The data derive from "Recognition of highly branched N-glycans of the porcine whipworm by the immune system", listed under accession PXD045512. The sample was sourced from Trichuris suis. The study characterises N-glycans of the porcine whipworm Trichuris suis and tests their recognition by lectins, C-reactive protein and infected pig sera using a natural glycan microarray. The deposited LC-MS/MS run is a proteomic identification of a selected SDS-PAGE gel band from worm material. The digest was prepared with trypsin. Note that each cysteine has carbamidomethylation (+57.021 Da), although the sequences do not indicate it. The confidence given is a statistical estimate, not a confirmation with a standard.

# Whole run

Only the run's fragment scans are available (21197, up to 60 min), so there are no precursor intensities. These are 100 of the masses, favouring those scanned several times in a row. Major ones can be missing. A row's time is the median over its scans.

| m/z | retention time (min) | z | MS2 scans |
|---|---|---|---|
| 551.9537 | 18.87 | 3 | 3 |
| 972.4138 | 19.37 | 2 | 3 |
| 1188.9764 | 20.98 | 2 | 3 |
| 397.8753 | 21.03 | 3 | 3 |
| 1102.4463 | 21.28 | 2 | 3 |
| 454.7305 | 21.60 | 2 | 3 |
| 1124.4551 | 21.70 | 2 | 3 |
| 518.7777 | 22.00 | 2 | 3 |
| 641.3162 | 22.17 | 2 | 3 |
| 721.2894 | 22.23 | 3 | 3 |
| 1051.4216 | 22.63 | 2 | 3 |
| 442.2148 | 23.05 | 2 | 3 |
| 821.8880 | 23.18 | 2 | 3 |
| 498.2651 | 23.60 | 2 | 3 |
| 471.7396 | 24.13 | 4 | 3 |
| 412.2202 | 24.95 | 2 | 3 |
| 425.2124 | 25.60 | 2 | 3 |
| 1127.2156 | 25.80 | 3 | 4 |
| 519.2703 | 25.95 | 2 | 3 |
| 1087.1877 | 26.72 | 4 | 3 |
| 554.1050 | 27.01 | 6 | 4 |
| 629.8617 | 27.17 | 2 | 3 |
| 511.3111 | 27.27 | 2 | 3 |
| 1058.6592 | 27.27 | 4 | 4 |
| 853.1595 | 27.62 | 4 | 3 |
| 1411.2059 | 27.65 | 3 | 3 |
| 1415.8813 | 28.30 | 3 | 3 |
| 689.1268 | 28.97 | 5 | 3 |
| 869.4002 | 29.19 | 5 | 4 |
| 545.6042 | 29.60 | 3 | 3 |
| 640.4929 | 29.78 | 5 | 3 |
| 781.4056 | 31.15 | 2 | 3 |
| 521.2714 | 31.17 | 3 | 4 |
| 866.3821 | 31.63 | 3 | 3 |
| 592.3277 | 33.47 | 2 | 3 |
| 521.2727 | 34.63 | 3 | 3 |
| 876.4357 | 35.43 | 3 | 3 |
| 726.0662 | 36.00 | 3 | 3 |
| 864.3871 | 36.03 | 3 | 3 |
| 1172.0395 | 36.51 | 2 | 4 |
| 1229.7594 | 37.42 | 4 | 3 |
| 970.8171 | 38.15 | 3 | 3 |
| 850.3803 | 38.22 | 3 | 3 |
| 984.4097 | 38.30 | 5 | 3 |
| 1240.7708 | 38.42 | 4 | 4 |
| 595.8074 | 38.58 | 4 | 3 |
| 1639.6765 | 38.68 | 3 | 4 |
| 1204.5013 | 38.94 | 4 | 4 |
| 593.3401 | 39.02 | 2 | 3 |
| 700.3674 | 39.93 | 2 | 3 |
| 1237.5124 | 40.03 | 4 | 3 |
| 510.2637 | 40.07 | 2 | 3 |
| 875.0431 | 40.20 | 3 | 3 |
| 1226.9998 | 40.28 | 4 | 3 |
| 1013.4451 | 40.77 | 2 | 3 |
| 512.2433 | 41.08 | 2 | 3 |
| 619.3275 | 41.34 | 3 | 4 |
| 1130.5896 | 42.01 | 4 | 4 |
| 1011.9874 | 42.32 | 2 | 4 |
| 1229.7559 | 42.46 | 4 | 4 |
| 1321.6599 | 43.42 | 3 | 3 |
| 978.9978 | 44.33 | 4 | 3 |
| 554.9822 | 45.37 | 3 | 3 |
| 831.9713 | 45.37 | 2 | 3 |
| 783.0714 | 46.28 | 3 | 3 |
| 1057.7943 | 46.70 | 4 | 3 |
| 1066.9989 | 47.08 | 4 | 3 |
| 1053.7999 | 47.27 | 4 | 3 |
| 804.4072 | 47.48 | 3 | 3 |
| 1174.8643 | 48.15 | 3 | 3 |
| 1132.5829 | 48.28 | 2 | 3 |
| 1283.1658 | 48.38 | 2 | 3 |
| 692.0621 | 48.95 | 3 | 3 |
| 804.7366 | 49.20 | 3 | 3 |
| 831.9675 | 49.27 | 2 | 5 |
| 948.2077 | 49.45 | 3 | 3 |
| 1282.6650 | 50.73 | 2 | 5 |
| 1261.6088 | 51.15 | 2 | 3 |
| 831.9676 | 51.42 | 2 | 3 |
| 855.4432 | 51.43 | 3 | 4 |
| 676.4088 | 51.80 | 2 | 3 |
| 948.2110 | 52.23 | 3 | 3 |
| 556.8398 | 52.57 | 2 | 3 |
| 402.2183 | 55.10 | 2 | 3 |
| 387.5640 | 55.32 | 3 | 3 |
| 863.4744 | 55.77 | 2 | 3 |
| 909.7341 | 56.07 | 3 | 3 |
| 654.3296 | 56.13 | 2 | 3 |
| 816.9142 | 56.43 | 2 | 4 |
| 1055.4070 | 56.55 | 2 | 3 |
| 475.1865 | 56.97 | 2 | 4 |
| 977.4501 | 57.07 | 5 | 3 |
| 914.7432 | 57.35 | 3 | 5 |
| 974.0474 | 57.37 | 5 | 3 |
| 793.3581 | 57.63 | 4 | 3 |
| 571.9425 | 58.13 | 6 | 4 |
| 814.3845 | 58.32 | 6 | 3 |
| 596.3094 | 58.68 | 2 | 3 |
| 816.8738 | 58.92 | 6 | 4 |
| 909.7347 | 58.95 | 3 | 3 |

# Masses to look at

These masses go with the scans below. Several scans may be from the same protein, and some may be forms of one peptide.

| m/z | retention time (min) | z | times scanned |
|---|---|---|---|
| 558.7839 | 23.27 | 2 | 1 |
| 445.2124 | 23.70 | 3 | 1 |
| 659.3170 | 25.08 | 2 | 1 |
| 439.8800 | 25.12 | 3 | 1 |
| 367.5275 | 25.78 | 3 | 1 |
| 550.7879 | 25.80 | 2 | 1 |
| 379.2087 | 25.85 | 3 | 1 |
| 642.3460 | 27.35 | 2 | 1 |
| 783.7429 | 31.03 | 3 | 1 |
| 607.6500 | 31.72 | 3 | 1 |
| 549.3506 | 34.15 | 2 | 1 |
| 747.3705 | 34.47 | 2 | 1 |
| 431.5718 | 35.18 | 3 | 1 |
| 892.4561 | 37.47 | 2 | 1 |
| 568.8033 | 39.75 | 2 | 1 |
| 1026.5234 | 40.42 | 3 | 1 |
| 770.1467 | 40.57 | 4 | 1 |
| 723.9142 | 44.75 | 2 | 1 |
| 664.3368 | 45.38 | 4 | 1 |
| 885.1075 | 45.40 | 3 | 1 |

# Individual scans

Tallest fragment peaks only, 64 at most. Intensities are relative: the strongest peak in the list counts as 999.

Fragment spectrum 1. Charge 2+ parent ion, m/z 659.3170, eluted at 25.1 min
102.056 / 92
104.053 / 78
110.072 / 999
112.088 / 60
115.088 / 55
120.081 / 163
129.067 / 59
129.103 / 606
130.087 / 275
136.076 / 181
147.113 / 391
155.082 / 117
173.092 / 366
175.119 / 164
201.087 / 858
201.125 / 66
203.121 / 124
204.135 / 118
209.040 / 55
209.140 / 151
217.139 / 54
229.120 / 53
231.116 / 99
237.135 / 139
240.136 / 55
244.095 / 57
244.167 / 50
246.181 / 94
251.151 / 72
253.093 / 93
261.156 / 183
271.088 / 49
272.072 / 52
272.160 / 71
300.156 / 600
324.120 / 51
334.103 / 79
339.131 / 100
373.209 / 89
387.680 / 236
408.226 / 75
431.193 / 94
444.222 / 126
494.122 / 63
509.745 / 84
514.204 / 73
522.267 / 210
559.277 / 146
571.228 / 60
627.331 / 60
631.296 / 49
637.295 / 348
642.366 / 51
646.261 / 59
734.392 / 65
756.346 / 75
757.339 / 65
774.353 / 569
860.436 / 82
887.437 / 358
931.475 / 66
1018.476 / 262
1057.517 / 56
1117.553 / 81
Peptide: AEVMLHDNFGGK
P(correct): 99%
Other candidates: none
From: GDP-fucose protein O-fucosyltransferase 2 (M513_01397, A0A085MKI1)
Annotated peaks: 147.113 (y1), 204.135 (y2), 261.156 (y3), 408.226 (y4), 522.267 (y5), 637.295 (y6), 774.353 (y7), 387.680 (y7(2+)), 887.437 (y8), 444.222 (y8(2+)), 1018.476 (y9), 509.745 (y9(2+)), 1117.553 (y10), 559.277 (y10(2+)), 201.087 (b2), 300.156 (b3), 431.193 (b4), 129.103 (y1-H2O), 130.087 (y1-NH3), 756.346 (y7-H2O), 173.092 (a2), 272.160 (a3), 201.125 (int(EV-CO)), 203.121 (int(VM-CO)), 229.120 (int(EV)), 231.116 (int(VM)), 251.151 (int(LH)), 253.093 (int(HD)), 514.204 (int(HDNF)), 102.056 (imm E), 104.053 (imm M), 110.072 (imm H), 120.081 (imm F)

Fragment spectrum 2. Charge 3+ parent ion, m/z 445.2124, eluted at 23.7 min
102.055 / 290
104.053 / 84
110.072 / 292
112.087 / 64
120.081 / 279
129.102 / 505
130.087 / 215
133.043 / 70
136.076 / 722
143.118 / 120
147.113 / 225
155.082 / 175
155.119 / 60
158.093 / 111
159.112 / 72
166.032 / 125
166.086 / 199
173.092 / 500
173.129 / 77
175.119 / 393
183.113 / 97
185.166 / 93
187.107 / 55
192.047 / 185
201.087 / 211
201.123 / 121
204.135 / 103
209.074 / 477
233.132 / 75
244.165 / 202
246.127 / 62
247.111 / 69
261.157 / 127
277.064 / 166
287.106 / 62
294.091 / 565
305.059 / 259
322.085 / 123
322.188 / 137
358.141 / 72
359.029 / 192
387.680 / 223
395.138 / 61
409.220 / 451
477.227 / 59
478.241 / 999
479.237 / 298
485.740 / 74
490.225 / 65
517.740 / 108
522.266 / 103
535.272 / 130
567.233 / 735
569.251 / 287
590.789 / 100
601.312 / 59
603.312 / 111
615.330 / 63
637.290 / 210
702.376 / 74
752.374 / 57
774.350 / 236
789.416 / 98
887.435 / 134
Against scan 1, the neutral mass is about 16.00 Da heavier. Shared peaks include that scan's y1, y2, y3, y5, y6, y7, y7(2+) and y8. Moved by the same mass, divided by the ion's charge: scan 1's y9(2+) to 517.740.
Peptide: AEVM[Oxidation]LHDNFGGK
P(correct): 99%
Other candidates: none
From: GDP-fucose protein O-fucosyltransferase 2 (M513_01397, A0A085MKI1)
Annotated peaks: 147.113 (y1), 204.135 (y2), 261.157 (y3), 522.266 (y5), 637.290 (y6), 774.350 (y7), 387.680 (y7(2+)), 887.435 (y8), 517.740 (y9(2+)), 201.087 (b2), 129.102 (y1-H2O), 130.087 (y1-NH3), 187.107 (y2-NH3), 485.740 (y9-CH4SO(2+)), 173.092 (a2), 102.055 (imm E), 104.053 (imm M), 110.072 (imm H), 120.081 (imm F)

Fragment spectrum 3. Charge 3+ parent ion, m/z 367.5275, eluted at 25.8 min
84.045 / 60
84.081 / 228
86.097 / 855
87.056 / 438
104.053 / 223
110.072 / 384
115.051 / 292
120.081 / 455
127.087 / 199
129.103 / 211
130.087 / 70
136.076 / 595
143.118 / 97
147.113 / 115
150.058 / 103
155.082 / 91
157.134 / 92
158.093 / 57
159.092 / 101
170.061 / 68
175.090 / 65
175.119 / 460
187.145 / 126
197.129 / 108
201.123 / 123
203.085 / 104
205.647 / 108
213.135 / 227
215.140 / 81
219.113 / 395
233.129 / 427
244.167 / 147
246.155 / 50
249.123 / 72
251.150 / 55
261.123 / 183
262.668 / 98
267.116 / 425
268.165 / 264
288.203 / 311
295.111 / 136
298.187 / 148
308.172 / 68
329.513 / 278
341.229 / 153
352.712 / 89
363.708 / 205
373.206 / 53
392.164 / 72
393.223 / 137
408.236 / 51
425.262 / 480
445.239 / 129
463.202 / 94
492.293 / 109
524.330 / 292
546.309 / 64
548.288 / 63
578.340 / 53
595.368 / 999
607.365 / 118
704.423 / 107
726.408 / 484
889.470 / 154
Peptide: GGPYMAVHLR
P(correct): 99%
Other candidates: none
From: GDP-fucose protein O-fucosyltransferase 2 (M513_01397, A0A085MKI1)
Annotated peaks: 175.119 (y1), 288.203 (y2), 425.262 (y3), 213.135 (y3(2+)), 524.330 (y4), 262.668 (y4(2+)), 595.368 (y5), 298.187 (y5(2+)), 726.408 (y6), 363.708 (y6(2+)), 889.470 (y7), 445.239 (y7(2+)), 329.513 (y8(3+)), 115.051 (b2), 158.093 (y1-NH3), 408.236 (y3-NH3), 578.340 (y5-NH3), 87.056 (a2), 127.087 (int(GP-CO)), 155.082 (int(GP)), 175.090 (int(MA-CO)), 203.085 (int(MA)), 233.129 (int(PY-CO)), 251.150 (int(HL)), 261.123 (int(PY)), 267.116 (int(YM-CO)), 295.111 (int(YM)), 308.172 (int(AVH)), 392.164 (int(PYM)), 463.202 (int(PYMA)), 86.097 (imm L/I), 104.053 (imm M), 110.072 (imm H), 136.076 (imm Y)

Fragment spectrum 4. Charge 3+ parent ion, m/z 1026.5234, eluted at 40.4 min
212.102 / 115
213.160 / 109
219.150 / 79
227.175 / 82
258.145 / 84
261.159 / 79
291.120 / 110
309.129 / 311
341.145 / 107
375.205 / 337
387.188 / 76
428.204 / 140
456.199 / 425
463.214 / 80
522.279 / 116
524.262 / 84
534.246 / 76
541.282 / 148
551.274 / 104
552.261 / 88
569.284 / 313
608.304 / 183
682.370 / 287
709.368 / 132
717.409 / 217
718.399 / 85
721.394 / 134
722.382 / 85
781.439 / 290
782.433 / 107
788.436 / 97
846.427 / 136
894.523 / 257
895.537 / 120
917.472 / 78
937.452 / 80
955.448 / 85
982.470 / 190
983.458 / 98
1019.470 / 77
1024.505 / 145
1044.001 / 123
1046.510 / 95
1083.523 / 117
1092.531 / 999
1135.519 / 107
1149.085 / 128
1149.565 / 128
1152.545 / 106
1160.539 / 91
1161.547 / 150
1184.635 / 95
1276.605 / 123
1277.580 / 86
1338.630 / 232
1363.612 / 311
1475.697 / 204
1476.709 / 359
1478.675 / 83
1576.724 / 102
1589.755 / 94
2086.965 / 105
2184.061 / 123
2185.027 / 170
Peptide: GHNFILVLPPWGASIHWQSSELGFQEK
P(correct): 99%
Other candidates: none
From: GDP-fucose protein O-fucosyltransferase 2 (M513_01397, A0A085MKI1)
Annotated peaks: 551.274 (y4), 608.304 (y5), 721.394 (y6), 937.452 (y8), 1024.505 (y9), 1152.545 (y10), 1338.630 (y11), 1475.697 (y12), 2086.965 (y18), 1044.001 (y18(2+)), 2184.061 (y19), 1092.531 (y19(2+)), 1149.085 (y20(2+)), 309.129 (b3), 456.199 (b4), 569.284 (b5), 682.370 (b6), 781.439 (b7), 894.523 (b8), 258.145 (y2-H2O), 387.188 (y3-NH3), 534.246 (y4-NH3), 1135.519 (y10-NH3), 1083.523 (y19-H2O(2+)), 291.120 (b3-H2O), 552.261 (b5-NH3), 428.204 (a4), 213.160 (int(LV)), 227.175 (int(IL)), 261.159 (int(FI)), 375.205 (int(NFI)), 524.262 (int(SIHW)), 1476.709 (y12 isotope)

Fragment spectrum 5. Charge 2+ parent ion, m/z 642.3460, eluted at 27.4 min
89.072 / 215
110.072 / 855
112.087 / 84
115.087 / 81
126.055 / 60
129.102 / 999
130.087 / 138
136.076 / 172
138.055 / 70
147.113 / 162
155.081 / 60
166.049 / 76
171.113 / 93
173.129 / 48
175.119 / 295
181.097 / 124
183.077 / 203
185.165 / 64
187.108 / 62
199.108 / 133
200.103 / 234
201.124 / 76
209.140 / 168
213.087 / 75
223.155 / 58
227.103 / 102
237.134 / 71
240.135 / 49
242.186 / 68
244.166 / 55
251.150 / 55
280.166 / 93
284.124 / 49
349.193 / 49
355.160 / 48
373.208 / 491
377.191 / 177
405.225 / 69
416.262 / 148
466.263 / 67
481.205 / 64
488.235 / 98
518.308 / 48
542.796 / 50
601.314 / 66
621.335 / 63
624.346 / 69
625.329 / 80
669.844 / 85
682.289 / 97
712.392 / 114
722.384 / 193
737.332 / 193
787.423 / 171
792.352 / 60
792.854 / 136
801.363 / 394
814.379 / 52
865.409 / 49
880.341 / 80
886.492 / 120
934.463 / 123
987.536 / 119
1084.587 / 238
Peptide: AQPTVSVIDPEK
P(correct): 99%
Other candidates: none
From: GDP-fucose protein O-fucosyltransferase 2 (M513_01397, A0A085MKI1)
Annotated peaks: 147.113 (y1), 373.208 (y3), 488.235 (y4), 601.314 (y5), 787.423 (y7), 886.492 (y8), 987.536 (y9), 1084.587 (y10), 542.796 (y10(2+)), 200.103 (b2), 129.102 (y1-H2O), 130.087 (y1-NH3), 183.077 (b2-NH3)

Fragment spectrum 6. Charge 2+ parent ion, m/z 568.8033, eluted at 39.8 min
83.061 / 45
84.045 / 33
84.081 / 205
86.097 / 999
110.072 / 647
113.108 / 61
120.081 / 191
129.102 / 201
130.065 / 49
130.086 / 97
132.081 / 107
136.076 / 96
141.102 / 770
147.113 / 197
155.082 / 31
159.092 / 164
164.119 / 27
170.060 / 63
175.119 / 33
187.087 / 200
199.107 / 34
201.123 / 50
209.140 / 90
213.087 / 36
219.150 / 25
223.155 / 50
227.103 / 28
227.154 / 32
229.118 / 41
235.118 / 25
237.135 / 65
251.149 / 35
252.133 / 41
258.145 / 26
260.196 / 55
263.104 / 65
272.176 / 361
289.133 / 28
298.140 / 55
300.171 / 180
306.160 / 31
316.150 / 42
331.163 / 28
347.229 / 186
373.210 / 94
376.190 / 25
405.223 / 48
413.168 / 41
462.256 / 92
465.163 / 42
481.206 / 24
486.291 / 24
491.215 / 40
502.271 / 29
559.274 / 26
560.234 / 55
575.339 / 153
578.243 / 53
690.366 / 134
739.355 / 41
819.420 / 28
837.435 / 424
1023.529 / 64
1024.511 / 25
Peptide: LWFDIDSLK
P(correct): 99%
Other candidates: none
From: GDP-fucose protein O-fucosyltransferase 2 (M513_01397, A0A085MKI1)
Annotated peaks: 147.113 (y1), 260.196 (y2), 347.229 (y3), 462.256 (y4), 575.339 (y5), 690.366 (y6), 837.435 (y7), 300.171 (b2), 129.102 (y1-H2O), 130.086 (y1-NH3), 819.420 (y7-H2O), 272.176 (a2), 201.123 (int(SL)), 229.118 (int(DI)), 263.104 (int(FD)), 298.140 (int(IDS-H2O)), 316.150 (int(IDS)), 376.190 (int(FDI)), 491.215 (int(FDID)), 84.081 (imm K-NH3), 86.097 (imm L/I), 120.081 (imm F), 159.092 (imm W)

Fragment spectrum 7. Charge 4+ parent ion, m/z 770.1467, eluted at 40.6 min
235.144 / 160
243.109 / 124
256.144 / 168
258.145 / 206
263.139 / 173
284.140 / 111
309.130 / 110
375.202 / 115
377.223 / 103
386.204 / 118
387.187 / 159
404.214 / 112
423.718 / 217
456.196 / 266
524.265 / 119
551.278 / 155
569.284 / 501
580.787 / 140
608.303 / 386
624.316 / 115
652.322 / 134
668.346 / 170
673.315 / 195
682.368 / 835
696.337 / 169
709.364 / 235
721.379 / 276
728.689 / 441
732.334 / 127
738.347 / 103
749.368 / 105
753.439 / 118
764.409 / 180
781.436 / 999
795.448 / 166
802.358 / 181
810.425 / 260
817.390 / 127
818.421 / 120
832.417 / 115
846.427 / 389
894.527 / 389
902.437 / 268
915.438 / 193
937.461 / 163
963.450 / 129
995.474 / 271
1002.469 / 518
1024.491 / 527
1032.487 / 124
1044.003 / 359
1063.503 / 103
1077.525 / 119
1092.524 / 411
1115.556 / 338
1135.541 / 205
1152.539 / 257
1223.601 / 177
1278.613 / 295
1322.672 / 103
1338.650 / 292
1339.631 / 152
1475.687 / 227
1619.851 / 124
Same neutral mass as scan 4, in a different charge state and at about the same time. Shared peaks include that scan's b8, y4, y5, y8, y9, y12, y18(2+) and y19(2+).
Peptide: GHNFILVLPPWGASIHWQSSELGFQEK
P(correct): 99%
Other candidates: none
From: GDP-fucose protein O-fucosyltransferase 2 (M513_01397, A0A085MKI1)
Annotated peaks: 404.214 (y3), 551.278 (y4), 608.303 (y5), 937.461 (y8), 1024.491 (y9), 1475.687 (y12), 738.347 (y12(2+)), 902.437 (y16(2+)), 995.474 (y17(2+)), 1044.003 (y18(2+)), 696.337 (y18(3+)), 1092.524 (y19(2+)), 728.689 (y19(3+)), 309.130 (b3), 456.196 (b4), 569.284 (b5), 682.368 (b6), 781.436 (b7), 894.527 (b8), 258.145 (y2-H2O), 386.204 (y3-H2O), 387.187 (y3-NH3), 832.417 (y7-H2O), 764.409 (b7-NH3), 753.439 (a7), 256.144 (int(PW-CO)), 284.140 (int(PW)), 375.202 (int(NFI)), 524.265 (int(SIHW))

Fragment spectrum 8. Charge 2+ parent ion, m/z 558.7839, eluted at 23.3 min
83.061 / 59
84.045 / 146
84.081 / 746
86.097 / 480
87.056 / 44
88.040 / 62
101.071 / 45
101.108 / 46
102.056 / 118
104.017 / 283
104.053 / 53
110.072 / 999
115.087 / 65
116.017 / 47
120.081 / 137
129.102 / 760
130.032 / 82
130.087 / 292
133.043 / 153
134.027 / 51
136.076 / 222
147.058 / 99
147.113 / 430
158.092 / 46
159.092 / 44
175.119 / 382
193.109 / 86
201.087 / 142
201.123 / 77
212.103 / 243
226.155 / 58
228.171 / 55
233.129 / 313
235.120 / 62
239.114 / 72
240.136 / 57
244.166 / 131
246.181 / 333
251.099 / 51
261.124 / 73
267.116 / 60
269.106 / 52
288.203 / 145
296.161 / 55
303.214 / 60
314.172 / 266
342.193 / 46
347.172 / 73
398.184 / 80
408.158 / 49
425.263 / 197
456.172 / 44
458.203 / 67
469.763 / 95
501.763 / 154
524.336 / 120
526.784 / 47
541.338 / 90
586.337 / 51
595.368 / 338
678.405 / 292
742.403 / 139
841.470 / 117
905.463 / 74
Compared with scan 3, this peptide measures about 15.99 Da heavier. The peaks in common include scan 3's y1, y2, y3, y4 and y5. Shifted by that mass: scan 3's y6 to 742.403, y7 to 905.463.
Peptide: GGPYM[Oxidation]AVHLR
P(correct): 99%
Other candidates: none
From: GDP-fucose protein O-fucosyltransferase 2 (M513_01397, A0A085MKI1)
Annotated peaks: 175.119 (y1), 288.203 (y2), 425.263 (y3), 524.336 (y4), 595.368 (y5), 742.403 (y6), 905.463 (y7), 501.763 (y8(2+)), 212.103 (b3), 158.092 (y1-NH3), 678.405 (y6-CH4SO), 841.470 (y7-CH4SO), 469.763 (y8-CH4SO(2+)), 458.203 (b5-CH4SO), 87.056 (a2), 526.784 (precursor-CH4SO(2+)), 408.158 (int(PYM[Oxidation])), 86.097 (imm L/I), 104.053 (imm M), 110.072 (imm H), 136.076 (imm Y)

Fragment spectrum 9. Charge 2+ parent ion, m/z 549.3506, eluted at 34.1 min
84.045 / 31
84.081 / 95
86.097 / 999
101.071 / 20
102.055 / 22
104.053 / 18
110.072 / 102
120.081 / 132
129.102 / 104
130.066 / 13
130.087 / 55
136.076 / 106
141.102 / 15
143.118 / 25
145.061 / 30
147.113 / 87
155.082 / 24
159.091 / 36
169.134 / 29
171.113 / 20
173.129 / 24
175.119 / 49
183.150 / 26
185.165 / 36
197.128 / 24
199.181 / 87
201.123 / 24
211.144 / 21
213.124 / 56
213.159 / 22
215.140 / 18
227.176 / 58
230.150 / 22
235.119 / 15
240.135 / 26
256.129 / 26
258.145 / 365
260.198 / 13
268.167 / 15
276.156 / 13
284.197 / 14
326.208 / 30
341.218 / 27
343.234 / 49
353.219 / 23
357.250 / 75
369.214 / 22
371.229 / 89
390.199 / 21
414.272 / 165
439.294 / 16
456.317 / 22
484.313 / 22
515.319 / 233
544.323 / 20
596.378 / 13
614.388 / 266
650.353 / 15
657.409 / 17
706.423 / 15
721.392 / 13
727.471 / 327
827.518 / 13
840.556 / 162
Peptide: SGLLLVTGPLK
P(correct): 99%
Other candidates: none
From: Large ribosomal subunit protein eL6 (M513_07000, A0A085N6T7)
Annotated peaks: 147.113 (y1), 260.198 (y2), 357.250 (y3), 414.272 (y4), 515.319 (y5), 614.388 (y6), 727.471 (y7), 840.556 (y8), 145.061 (b2), 258.145 (b3), 371.229 (b4), 484.313 (b5), 129.102 (y1-H2O), 130.087 (y1-NH3), 596.378 (y6-H2O), 240.135 (b3-H2O), 353.219 (b4-H2O), 230.150 (a3), 343.234 (a4), 456.317 (a5), 143.118 (int(GL-CO)), 155.082 (int(GP)), 171.113 (int(GL)), 173.129 (int(VT-CO)), 183.150 (int(PL-CO)), 185.165 (int(LV-CO)), 199.181 (int(LL-CO)), 201.123 (int(VT)), 211.144 (int(PL)), 213.159 (int(LV)), 227.176 (int(LL)), 256.129 (int(TGP)), 268.167 (int(GPL)), 284.197 (int(GLL)), 369.214 (int(TGPL)), 84.081 (imm K-NH3), 86.097 (imm L/I)

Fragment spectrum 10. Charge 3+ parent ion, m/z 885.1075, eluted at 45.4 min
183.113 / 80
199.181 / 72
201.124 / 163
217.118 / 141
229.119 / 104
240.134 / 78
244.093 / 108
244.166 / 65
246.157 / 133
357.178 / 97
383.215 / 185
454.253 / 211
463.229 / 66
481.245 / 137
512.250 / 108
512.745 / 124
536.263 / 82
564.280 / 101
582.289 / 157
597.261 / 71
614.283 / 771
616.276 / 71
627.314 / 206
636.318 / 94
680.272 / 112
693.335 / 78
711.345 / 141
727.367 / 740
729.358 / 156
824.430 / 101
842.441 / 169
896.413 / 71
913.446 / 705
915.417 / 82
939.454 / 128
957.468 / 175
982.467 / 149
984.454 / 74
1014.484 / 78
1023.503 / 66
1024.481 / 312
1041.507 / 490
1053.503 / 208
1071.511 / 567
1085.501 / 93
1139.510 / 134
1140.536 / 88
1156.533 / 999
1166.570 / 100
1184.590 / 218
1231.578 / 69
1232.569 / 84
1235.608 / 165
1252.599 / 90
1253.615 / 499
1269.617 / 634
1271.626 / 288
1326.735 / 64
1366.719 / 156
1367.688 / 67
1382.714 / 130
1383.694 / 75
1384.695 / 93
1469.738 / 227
Peptide: ETLHTFLDGGISIIDQWICAHAR
P(correct): 99%
Other candidates: none
From: GDP-fucose protein O-fucosyltransferase 2 (M513_01397, A0A085MKI1)
Annotated peaks: 246.157 (y2), 383.215 (y3), 454.253 (y4), 614.283 (y5), 727.367 (y6), 913.446 (y7), 1041.507 (y8), 1156.533 (y9), 1269.617 (y10), 1469.738 (y12), 481.245 (b4), 582.289 (b5), 729.358 (b6), 842.441 (b7), 957.468 (b8), 1014.484 (b9), 1071.511 (b10), 536.263 (b10(2+)), 1184.590 (b11), 1271.626 (b12), 636.318 (b12(2+)), 597.261 (y5-NH3), 896.413 (y7-NH3), 1024.481 (y8-NH3), 512.745 (y8-NH3(2+)), 1139.510 (y9-NH3), 1252.599 (y10-NH3), 463.229 (b4-H2O), 564.280 (b5-H2O), 711.345 (b6-H2O), 824.430 (b7-H2O), 939.454 (b8-H2O), 1053.503 (b10-H2O), 1253.615 (b12-H2O), 627.314 (b12-H2O(2+)), 183.113 (int(IS-H2O)), 201.124 (int(IS)), 229.119 (int(LD)), 244.093 (int(DQ)), 357.178 (int(IDQ))

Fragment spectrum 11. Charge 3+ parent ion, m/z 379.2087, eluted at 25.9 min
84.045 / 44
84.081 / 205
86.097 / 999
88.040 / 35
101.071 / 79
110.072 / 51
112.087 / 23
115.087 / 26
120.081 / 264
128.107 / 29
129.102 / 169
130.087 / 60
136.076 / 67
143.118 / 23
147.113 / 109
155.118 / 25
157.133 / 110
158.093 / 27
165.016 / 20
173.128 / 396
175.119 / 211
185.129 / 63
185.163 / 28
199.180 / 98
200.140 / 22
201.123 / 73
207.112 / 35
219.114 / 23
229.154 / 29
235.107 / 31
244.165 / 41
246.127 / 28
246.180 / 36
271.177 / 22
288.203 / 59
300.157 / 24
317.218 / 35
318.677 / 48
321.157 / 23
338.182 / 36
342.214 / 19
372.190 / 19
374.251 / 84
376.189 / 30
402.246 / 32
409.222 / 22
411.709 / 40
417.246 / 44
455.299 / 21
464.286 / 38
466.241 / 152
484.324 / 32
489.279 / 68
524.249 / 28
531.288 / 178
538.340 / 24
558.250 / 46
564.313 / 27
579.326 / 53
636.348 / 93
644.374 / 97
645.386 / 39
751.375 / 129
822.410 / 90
Peptide: KNEADIFAVK selected as M+1
P(correct): 80%
Other candidates: none
From: Large ribosomal subunit protein eL6 (M513_07000, A0A085N6T7), if the peptide is right
Annotated peaks: 147.113 (y1), 246.180 (y2), 317.218 (y3), 464.286 (y4), 372.190 (b3), 558.250 (b5), 129.102 (y1-H2O), 130.087 (y1-NH3), 229.154 (y2-NH3), 300.157 (int(ADI)), 376.189 (int(DIF)), 84.045 (imm E-H2O), 84.081 (imm K-NH3), 86.097 (imm L/I), 88.040 (imm D), 120.081 (imm F)

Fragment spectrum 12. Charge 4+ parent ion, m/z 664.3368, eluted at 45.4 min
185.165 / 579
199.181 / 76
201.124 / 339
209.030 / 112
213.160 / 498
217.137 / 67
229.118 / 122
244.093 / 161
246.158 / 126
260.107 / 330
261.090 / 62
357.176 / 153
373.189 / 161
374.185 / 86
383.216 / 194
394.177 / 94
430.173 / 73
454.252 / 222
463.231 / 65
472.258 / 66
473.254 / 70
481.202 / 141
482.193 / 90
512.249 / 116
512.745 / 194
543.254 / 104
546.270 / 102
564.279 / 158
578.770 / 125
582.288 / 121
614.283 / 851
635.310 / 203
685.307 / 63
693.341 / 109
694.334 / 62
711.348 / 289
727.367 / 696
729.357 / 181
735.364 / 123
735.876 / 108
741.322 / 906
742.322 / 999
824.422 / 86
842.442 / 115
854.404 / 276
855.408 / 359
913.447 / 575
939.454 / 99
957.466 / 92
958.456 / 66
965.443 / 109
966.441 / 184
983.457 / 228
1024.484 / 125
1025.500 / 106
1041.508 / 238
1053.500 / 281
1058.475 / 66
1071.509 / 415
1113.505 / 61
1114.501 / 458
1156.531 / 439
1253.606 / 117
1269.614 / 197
Peptide: ETLHTFLDGGISIIDQWICAHAR selected as M+1
P(correct): 99%
Other candidates: none
From: GDP-fucose protein O-fucosyltransferase 2 (M513_01397, A0A085MKI1)
Annotated peaks: 246.158 (y2), 383.216 (y3), 454.252 (y4), 614.283 (y5), 727.367 (y6), 913.447 (y7), 1041.508 (y8), 1156.531 (y9), 578.770 (y9(2+)), 1269.614 (y10), 635.310 (y10(2+)), 735.364 (y12(2+)), 582.288 (b5), 729.357 (b6), 842.442 (b7), 957.466 (b8), 1071.509 (b10), 1024.484 (y8-NH3), 512.745 (y8-NH3(2+)), 463.231 (b4-H2O), 564.279 (b5-H2O), 711.348 (b6-H2O), 939.454 (b8-H2O), 1053.500 (b10-H2O), 1253.606 (b12-H2O), 201.124 (int(IS)), 229.118 (int(LD)), 244.093 (int(DQ)), 357.176 (int(IDQ)), 430.173 (int(DQW)), 543.254 (int(IDQW))

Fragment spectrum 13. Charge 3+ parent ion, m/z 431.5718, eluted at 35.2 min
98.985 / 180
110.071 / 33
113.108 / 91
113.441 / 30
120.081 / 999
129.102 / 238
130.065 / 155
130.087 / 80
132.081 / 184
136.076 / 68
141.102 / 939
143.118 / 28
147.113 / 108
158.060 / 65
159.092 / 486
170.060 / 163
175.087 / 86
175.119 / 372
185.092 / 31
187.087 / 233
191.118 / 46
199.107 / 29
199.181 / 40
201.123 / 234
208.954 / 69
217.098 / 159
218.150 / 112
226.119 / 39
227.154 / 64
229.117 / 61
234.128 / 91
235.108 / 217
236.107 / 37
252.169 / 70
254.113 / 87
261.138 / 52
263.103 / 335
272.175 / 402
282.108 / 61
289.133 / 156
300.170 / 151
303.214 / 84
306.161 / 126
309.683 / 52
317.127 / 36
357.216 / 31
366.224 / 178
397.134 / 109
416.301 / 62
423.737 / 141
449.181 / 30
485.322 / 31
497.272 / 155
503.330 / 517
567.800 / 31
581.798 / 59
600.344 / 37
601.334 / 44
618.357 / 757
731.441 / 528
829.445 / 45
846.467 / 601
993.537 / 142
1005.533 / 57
Relative to scan 6, the neutral mass is about 156.10 Da heavier. Shared peaks include that scan's b2. Moved by the same mass: that scan's y1 to 303.214 (y2 here), y2 to 416.301 (y3 here), y3 to 503.330 (y4 here), y4 to 618.357 (y5 here), y5 to 731.441 (y6 here).
Peptide: LWFDIDSLKR
P(correct): 99%
Other candidates: none
From: GDP-fucose protein O-fucosyltransferase 2 (M513_01397, A0A085MKI1)
Annotated peaks: 175.119 (y1), 303.214 (y2), 416.301 (y3), 503.330 (y4), 252.169 (y4(2+)), 618.357 (y5), 309.683 (y5(2+)), 731.441 (y6), 366.224 (y6(2+)), 846.467 (y7), 423.737 (y7(2+)), 993.537 (y8), 497.272 (y8(2+)), 300.170 (b2), 485.322 (y4-H2O), 600.344 (y5-H2O), 601.334 (y5-NH3), 357.216 (y6-H2O(2+)), 829.445 (y7-NH3), 581.798 (y9-NH3(2+)), 272.175 (a2), 201.123 (int(SL)), 229.117 (int(DI)), 235.108 (int(FD-CO)), 263.103 (int(FD)), 449.181 (int(WFD)), 120.081 (imm F), 159.092 (imm W)

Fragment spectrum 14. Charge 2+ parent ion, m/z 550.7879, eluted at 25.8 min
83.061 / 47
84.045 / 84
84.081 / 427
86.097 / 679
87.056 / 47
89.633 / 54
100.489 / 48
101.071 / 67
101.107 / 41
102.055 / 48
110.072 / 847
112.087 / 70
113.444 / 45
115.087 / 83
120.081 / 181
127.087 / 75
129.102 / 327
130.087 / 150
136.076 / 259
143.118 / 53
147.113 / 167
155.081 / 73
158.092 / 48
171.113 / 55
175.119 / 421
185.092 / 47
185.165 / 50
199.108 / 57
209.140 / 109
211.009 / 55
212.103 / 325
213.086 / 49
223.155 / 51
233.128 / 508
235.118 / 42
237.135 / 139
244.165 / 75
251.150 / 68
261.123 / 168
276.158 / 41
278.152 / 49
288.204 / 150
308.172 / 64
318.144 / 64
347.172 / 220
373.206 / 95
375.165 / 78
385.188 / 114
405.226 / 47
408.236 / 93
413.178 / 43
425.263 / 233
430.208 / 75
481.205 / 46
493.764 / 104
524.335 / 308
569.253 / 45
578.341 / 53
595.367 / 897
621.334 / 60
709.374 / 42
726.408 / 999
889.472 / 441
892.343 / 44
The same neutral mass as scan 3, at another charge and at about the same time. The peaks in common include that scan's y1, y2, y3, y4, y5, y6 and y7.
Peptide: GGPYMAVHLR
P(correct): 99%
Other candidates: none
From: GDP-fucose protein O-fucosyltransferase 2 (M513_01397, A0A085MKI1)
Annotated peaks: 175.119 (y1), 288.204 (y2), 425.263 (y3), 524.335 (y4), 595.367 (y5), 726.408 (y6), 889.472 (y7), 493.764 (y8(2+)), 212.103 (b3), 375.165 (b4), 158.092 (y1-NH3), 408.236 (y3-NH3), 578.341 (y5-NH3), 709.374 (y6-NH3), 87.056 (a2), 347.172 (a4), 127.087 (int(GP-CO)), 143.118 (int(AV-CO)), 155.081 (int(GP)), 171.113 (int(AV)), 209.140 (int(VH-CO)), 223.155 (int(HL-CO)), 233.128 (int(PY-CO)), 237.135 (int(VH)), 251.150 (int(HL)), 261.123 (int(PY)), 308.172 (int(AVH)), 318.144 (int(GPY)), 86.097 (imm L/I), 110.072 (imm H), 112.087 (imm R-NH3), 136.076 (imm Y)

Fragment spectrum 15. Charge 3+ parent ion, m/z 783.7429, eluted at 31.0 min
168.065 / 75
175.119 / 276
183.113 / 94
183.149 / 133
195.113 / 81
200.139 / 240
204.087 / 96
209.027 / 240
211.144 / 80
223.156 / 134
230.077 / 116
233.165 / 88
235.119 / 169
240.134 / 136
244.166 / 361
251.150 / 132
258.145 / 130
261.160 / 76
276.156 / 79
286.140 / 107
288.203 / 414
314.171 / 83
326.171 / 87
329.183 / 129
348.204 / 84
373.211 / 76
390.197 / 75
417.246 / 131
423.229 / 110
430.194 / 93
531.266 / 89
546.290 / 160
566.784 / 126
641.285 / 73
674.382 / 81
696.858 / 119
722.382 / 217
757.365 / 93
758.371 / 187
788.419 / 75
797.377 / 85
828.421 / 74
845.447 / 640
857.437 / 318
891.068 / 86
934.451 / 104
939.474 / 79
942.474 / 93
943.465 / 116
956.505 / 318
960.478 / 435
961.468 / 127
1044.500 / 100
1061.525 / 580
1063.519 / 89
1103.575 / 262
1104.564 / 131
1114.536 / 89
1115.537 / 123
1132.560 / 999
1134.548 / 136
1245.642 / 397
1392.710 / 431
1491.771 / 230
Peptide: AKENSLDVVFIATDGNKEEIR selected as M+1
P(correct): 99%
Other candidates: none
From: GDP-fucose protein O-fucosyltransferase 2 (M513_01397, A0A085MKI1)
Annotated peaks: 175.119 (y1), 288.203 (y2), 417.246 (y3), 546.290 (y4), 674.382 (y5), 788.419 (y6), 845.447 (y7), 423.229 (y7(2+)), 960.478 (y8), 1061.525 (y9), 531.266 (y9(2+)), 1132.560 (y10), 566.784 (y10(2+)), 1245.642 (y11), 1392.710 (y12), 696.858 (y12(2+)), 1491.771 (y13), 200.139 (b2), 329.183 (b3), 758.371 (b7), 857.437 (b8), 956.505 (b9), 1103.575 (b10), 828.421 (y7-NH3), 942.474 (y8-H2O), 1044.500 (y9-NH3), 1115.537 (y10-NH3), 183.113 (b2-NH3), 939.474 (b9-NH3), 233.165 (int(FI-CO)), 240.134 (int(KE-H2O)), 258.145 (int(KE)), 261.160 (int(FI)), 314.171 (int(DVV)), 430.194 (int(NSLD))

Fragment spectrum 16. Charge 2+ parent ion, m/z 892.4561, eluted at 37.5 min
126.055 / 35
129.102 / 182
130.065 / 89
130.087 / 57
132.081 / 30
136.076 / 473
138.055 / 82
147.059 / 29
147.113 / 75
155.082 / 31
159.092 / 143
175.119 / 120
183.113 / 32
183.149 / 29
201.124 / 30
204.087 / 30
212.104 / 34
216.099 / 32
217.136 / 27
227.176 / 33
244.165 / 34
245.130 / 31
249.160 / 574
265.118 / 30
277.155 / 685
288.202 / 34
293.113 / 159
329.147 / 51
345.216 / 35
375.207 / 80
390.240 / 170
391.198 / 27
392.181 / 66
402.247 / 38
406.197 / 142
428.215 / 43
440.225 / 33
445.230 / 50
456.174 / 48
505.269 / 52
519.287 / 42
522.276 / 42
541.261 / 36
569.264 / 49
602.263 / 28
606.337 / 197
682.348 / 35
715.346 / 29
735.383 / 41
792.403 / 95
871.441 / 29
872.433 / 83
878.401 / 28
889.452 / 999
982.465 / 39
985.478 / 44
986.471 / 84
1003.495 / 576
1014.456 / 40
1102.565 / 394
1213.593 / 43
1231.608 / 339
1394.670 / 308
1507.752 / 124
Peptide: YLLYEVNPGEGFNLR
P(correct): 99%
Other candidates: none
From: GDP-fucose protein O-fucosyltransferase 2 (M513_01397, A0A085MKI1)
Annotated peaks: 175.119 (y1), 288.202 (y2), 402.247 (y3), 606.337 (y5), 735.383 (y6), 792.403 (y7), 889.452 (y8), 445.230 (y8(2+)), 1003.495 (y9), 1102.565 (y10), 1231.608 (y11), 1394.670 (y12), 1507.752 (y13), 277.155 (b2), 390.240 (b3), 682.348 (b5), 871.441 (y8-H2O), 872.433 (y8-NH3), 985.478 (y9-H2O), 986.471 (y9-NH3), 1213.593 (y11-H2O), 249.160 (a2), 155.082 (int(PG)), 212.104 (int(NP)), 227.176 (int(LL)), 265.118 (int(YE-CO)), 293.113 (int(YE)), 392.181 (int(YEV)), 406.197 (int(LYE)), 505.269 (int(LYEV)), 136.076 (imm Y)

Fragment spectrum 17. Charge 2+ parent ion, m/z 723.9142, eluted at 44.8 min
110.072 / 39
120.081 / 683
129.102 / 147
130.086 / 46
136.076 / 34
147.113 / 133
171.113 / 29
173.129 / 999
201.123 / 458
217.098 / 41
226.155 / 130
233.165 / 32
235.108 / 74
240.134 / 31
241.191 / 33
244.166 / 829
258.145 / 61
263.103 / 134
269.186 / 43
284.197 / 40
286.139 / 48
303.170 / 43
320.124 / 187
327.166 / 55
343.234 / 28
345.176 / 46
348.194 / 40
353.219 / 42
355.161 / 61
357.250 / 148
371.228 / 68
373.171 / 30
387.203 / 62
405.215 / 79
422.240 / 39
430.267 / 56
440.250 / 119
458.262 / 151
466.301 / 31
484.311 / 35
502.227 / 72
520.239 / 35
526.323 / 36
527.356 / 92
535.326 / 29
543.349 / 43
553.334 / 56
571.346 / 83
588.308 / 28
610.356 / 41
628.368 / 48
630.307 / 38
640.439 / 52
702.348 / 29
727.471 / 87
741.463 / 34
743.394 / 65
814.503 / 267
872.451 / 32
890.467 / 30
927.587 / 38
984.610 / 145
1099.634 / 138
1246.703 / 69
Peptide: SLFDGLSSLGLIPK
P(correct): 99%
Other candidates: none
From: GDP-fucose protein O-fucosyltransferase 2 (M513_01397, A0A085MKI1)
Annotated peaks: 147.113 (y1), 244.166 (y2), 357.250 (y3), 527.356 (y5), 640.439 (y6), 727.471 (y7), 814.503 (y8), 927.587 (y9), 984.610 (y10), 1099.634 (y11), 1246.703 (y12), 201.123 (b2), 348.194 (b3), 520.239 (b5), 129.102 (y1-H2O), 130.086 (y1-NH3), 226.155 (y2-H2O), 502.227 (b5-H2O), 702.348 (b7-H2O), 173.129 (a2), 171.113 (int(GL)), 235.108 (int(FD-CO)), 240.134 (int(GLS-H2O)), 258.145 (int(GLS)), 263.103 (int(FD)), 284.197 (int(LGL)), 286.139 (int(DGL)), 320.124 (int(FDG)), 345.176 (int(GLSS)), 371.228 (int(SLGL)), 373.171 (int(DGLS)), 120.081 (imm F)

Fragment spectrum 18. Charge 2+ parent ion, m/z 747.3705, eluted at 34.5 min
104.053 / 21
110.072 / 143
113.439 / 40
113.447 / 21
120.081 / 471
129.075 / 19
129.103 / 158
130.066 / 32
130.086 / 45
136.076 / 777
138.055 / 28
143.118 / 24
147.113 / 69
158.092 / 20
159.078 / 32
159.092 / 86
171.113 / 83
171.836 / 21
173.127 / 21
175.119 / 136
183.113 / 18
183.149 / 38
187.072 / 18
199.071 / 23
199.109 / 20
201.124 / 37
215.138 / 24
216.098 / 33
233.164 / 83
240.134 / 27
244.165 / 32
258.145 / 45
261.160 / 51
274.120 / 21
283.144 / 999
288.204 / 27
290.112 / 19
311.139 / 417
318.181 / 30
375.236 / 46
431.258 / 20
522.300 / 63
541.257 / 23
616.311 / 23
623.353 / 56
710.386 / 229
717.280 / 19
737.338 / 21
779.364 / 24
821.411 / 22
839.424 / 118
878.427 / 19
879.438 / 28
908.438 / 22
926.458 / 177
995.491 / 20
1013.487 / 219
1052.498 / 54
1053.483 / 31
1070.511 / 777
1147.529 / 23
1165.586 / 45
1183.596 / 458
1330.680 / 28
Peptide: YFLGSSESTFSLR
P(correct): 99%
Other candidates: none
From: GDP-fucose protein O-fucosyltransferase 2 (M513_01397, A0A085MKI1)
Annotated peaks: 175.119 (y1), 288.204 (y2), 375.236 (y3), 522.300 (y4), 623.353 (y5), 710.386 (y6), 839.424 (y7), 926.458 (y8), 1013.487 (y9), 1070.511 (y10), 1183.596 (y11), 311.139 (b2), 158.092 (y1-NH3), 821.411 (y7-H2O), 908.438 (y8-H2O), 995.491 (y9-H2O), 1052.498 (y10-H2O), 1053.483 (y10-NH3), 1165.586 (y11-H2O), 283.144 (a2), 143.118 (int(LG-CO)), 171.113 (int(LG)), 173.127 (int(SL-CO)), 183.113 (int(SL-H2O)), 201.124 (int(SL)), 233.164 (int(FL-CO)), 240.134 (int(LGS-H2O)), 258.145 (int(LGS)), 261.160 (int(FL)), 318.181 (int(FLG)), 120.081 (imm F), 136.076 (imm Y)

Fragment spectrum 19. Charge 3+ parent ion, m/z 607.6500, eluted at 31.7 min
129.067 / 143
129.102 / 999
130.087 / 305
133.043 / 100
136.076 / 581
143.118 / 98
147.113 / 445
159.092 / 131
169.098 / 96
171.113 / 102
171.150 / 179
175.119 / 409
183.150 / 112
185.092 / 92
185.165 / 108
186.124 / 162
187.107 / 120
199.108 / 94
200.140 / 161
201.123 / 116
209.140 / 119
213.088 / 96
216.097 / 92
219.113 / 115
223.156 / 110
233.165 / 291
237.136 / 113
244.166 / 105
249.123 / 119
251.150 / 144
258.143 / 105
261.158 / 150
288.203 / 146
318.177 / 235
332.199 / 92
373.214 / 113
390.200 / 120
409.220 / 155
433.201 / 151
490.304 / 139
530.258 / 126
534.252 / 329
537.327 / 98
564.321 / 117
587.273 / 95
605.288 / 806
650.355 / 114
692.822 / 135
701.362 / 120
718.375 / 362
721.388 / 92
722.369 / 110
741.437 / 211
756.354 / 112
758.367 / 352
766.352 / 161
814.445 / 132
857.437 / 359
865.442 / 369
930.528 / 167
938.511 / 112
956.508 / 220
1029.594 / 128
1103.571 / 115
Peptide: AKENSLDVVFIATDGNK
P(correct): 99%
Other candidates: none
From: GDP-fucose protein O-fucosyltransferase 2 (M513_01397, A0A085MKI1)
Annotated peaks: 147.113 (y1), 261.158 (y2), 318.177 (y3), 433.201 (y4), 534.252 (y5), 605.288 (y6), 718.375 (y7), 865.442 (y8), 200.140 (b2), 530.258 (b5), 758.367 (b7), 857.437 (b8), 956.508 (b9), 1103.571 (b10), 129.102 (y1-H2O), 130.087 (y1-NH3), 587.273 (y6-H2O), 332.199 (int(FIA))

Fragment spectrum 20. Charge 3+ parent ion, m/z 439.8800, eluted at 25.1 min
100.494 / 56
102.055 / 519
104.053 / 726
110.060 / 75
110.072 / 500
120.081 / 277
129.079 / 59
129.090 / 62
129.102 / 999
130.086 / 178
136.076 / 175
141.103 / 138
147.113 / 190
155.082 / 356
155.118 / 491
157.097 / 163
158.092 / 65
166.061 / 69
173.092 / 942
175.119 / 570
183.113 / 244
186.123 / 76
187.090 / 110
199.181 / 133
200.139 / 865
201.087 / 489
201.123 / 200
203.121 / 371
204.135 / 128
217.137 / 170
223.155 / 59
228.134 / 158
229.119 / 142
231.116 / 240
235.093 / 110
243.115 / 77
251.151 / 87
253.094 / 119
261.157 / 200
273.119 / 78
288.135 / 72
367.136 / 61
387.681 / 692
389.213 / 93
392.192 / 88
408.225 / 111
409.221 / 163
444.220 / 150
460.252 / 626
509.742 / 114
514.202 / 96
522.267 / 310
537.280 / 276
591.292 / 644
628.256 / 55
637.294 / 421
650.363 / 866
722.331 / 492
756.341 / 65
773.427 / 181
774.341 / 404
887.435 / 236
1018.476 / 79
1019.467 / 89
The same neutral mass as scan 1, at another charge and at about the same time. Shared peaks include that scan's y4, y5, y6, y7(2+), y8, y8(2+), y9 and y9(2+).
Peptide: AEVMLHDNFGGK
P(correct): 99%
Other candidates: none
From: GDP-fucose protein O-fucosyltransferase 2 (M513_01397, A0A085MKI1)
Annotated peaks: 147.113 (y1), 204.135 (y2), 261.157 (y3), 408.225 (y4), 522.267 (y5), 637.294 (y6), 387.681 (y7(2+)), 887.435 (y8), 444.220 (y8(2+)), 1018.476 (y9), 509.742 (y9(2+)), 201.087 (b2), 129.102 (y1-H2O), 130.086 (y1-NH3), 186.123 (y2-H2O), 756.341 (y7-H2O), 173.092 (a2), 367.136 (int(HDN)), 514.202 (int(HDNF)), 102.055 (imm E), 104.053 (imm M), 110.072 (imm H), 120.081 (imm F)
Probable second peptide in the scan: GVMMAVDR (2+, m/z 439.71): 157.097 (b2), 175.119 (y1), 288.135 (b3), 389.213 (y3), 460.252 (y4), 591.292 (y5), 722.331 (y6)

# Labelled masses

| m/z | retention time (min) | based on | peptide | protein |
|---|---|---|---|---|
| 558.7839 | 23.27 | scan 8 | GGPYM[Oxidation]AVHLR | GDP-fucose protein O-fucosyltransferase 2 (A0A085MKI1) |
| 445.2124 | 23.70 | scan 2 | AEVM[Oxidation]LHDNFGGK | GDP-fucose protein O-fucosyltransferase 2 (A0A085MKI1) |
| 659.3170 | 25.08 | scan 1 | AEVMLHDNFGGK | GDP-fucose protein O-fucosyltransferase 2 (A0A085MKI1) |
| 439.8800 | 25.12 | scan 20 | AEVMLHDNFGGK | GDP-fucose protein O-fucosyltransferase 2 (A0A085MKI1) |
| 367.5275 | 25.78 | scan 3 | GGPYMAVHLR | GDP-fucose protein O-fucosyltransferase 2 (A0A085MKI1) |
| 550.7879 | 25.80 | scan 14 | GGPYMAVHLR | GDP-fucose protein O-fucosyltransferase 2 (A0A085MKI1) |
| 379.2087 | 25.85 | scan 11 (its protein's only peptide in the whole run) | KNEADIFAVK selected as M+1 (uncertain) | Large ribosomal subunit protein eL6 (A0A085N6T7), if the peptide is right (rests on one peptide) |
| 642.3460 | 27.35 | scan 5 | AQPTVSVIDPEK | GDP-fucose protein O-fucosyltransferase 2 (A0A085MKI1) |
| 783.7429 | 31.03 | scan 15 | AKENSLDVVFIATDGNKEEIR selected as M+1 | GDP-fucose protein O-fucosyltransferase 2 (A0A085MKI1) |
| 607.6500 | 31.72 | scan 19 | AKENSLDVVFIATDGNK | GDP-fucose protein O-fucosyltransferase 2 (A0A085MKI1) |
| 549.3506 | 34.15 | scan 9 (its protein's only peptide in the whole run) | SGLLLVTGPLK | Large ribosomal subunit protein eL6 (A0A085N6T7) (rests on one peptide) |
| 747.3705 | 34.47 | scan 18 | YFLGSSESTFSLR | GDP-fucose protein O-fucosyltransferase 2 (A0A085MKI1) |
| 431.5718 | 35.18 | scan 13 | LWFDIDSLKR | GDP-fucose protein O-fucosyltransferase 2 (A0A085MKI1) |
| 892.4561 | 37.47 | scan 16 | YLLYEVNPGEGFNLR | GDP-fucose protein O-fucosyltransferase 2 (A0A085MKI1) |
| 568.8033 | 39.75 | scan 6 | LWFDIDSLK | GDP-fucose protein O-fucosyltransferase 2 (A0A085MKI1) |
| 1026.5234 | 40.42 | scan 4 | GHNFILVLPPWGASIHWQSSELGFQEK | GDP-fucose protein O-fucosyltransferase 2 (A0A085MKI1) |
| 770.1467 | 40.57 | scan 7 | GHNFILVLPPWGASIHWQSSELGFQEK | GDP-fucose protein O-fucosyltransferase 2 (A0A085MKI1) |
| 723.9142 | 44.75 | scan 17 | SLFDGLSSLGLIPK | GDP-fucose protein O-fucosyltransferase 2 (A0A085MKI1) |
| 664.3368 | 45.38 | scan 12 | ETLHTFLDGGISIIDQWICAHAR selected as M+1 | GDP-fucose protein O-fucosyltransferase 2 (A0A085MKI1) |
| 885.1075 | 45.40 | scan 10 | ETLHTFLDGGISIIDQWICAHAR | GDP-fucose protein O-fucosyltransferase 2 (A0A085MKI1) |

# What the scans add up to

- Scans 1, 2, 3, 4, 5, 6, 7, 8, 10, 12, 13, 14, 15, 16, 17, 18, 19 and 20: 12 peptides of GDP-fucose protein O-fucosyltransferase 2 (M513_01397, A0A085MKI1). These scans cover residues 28-39, 48-62, 80-106, 111-120, 202-213, 267-276, 302-336 and 343-378 of its 415 residues.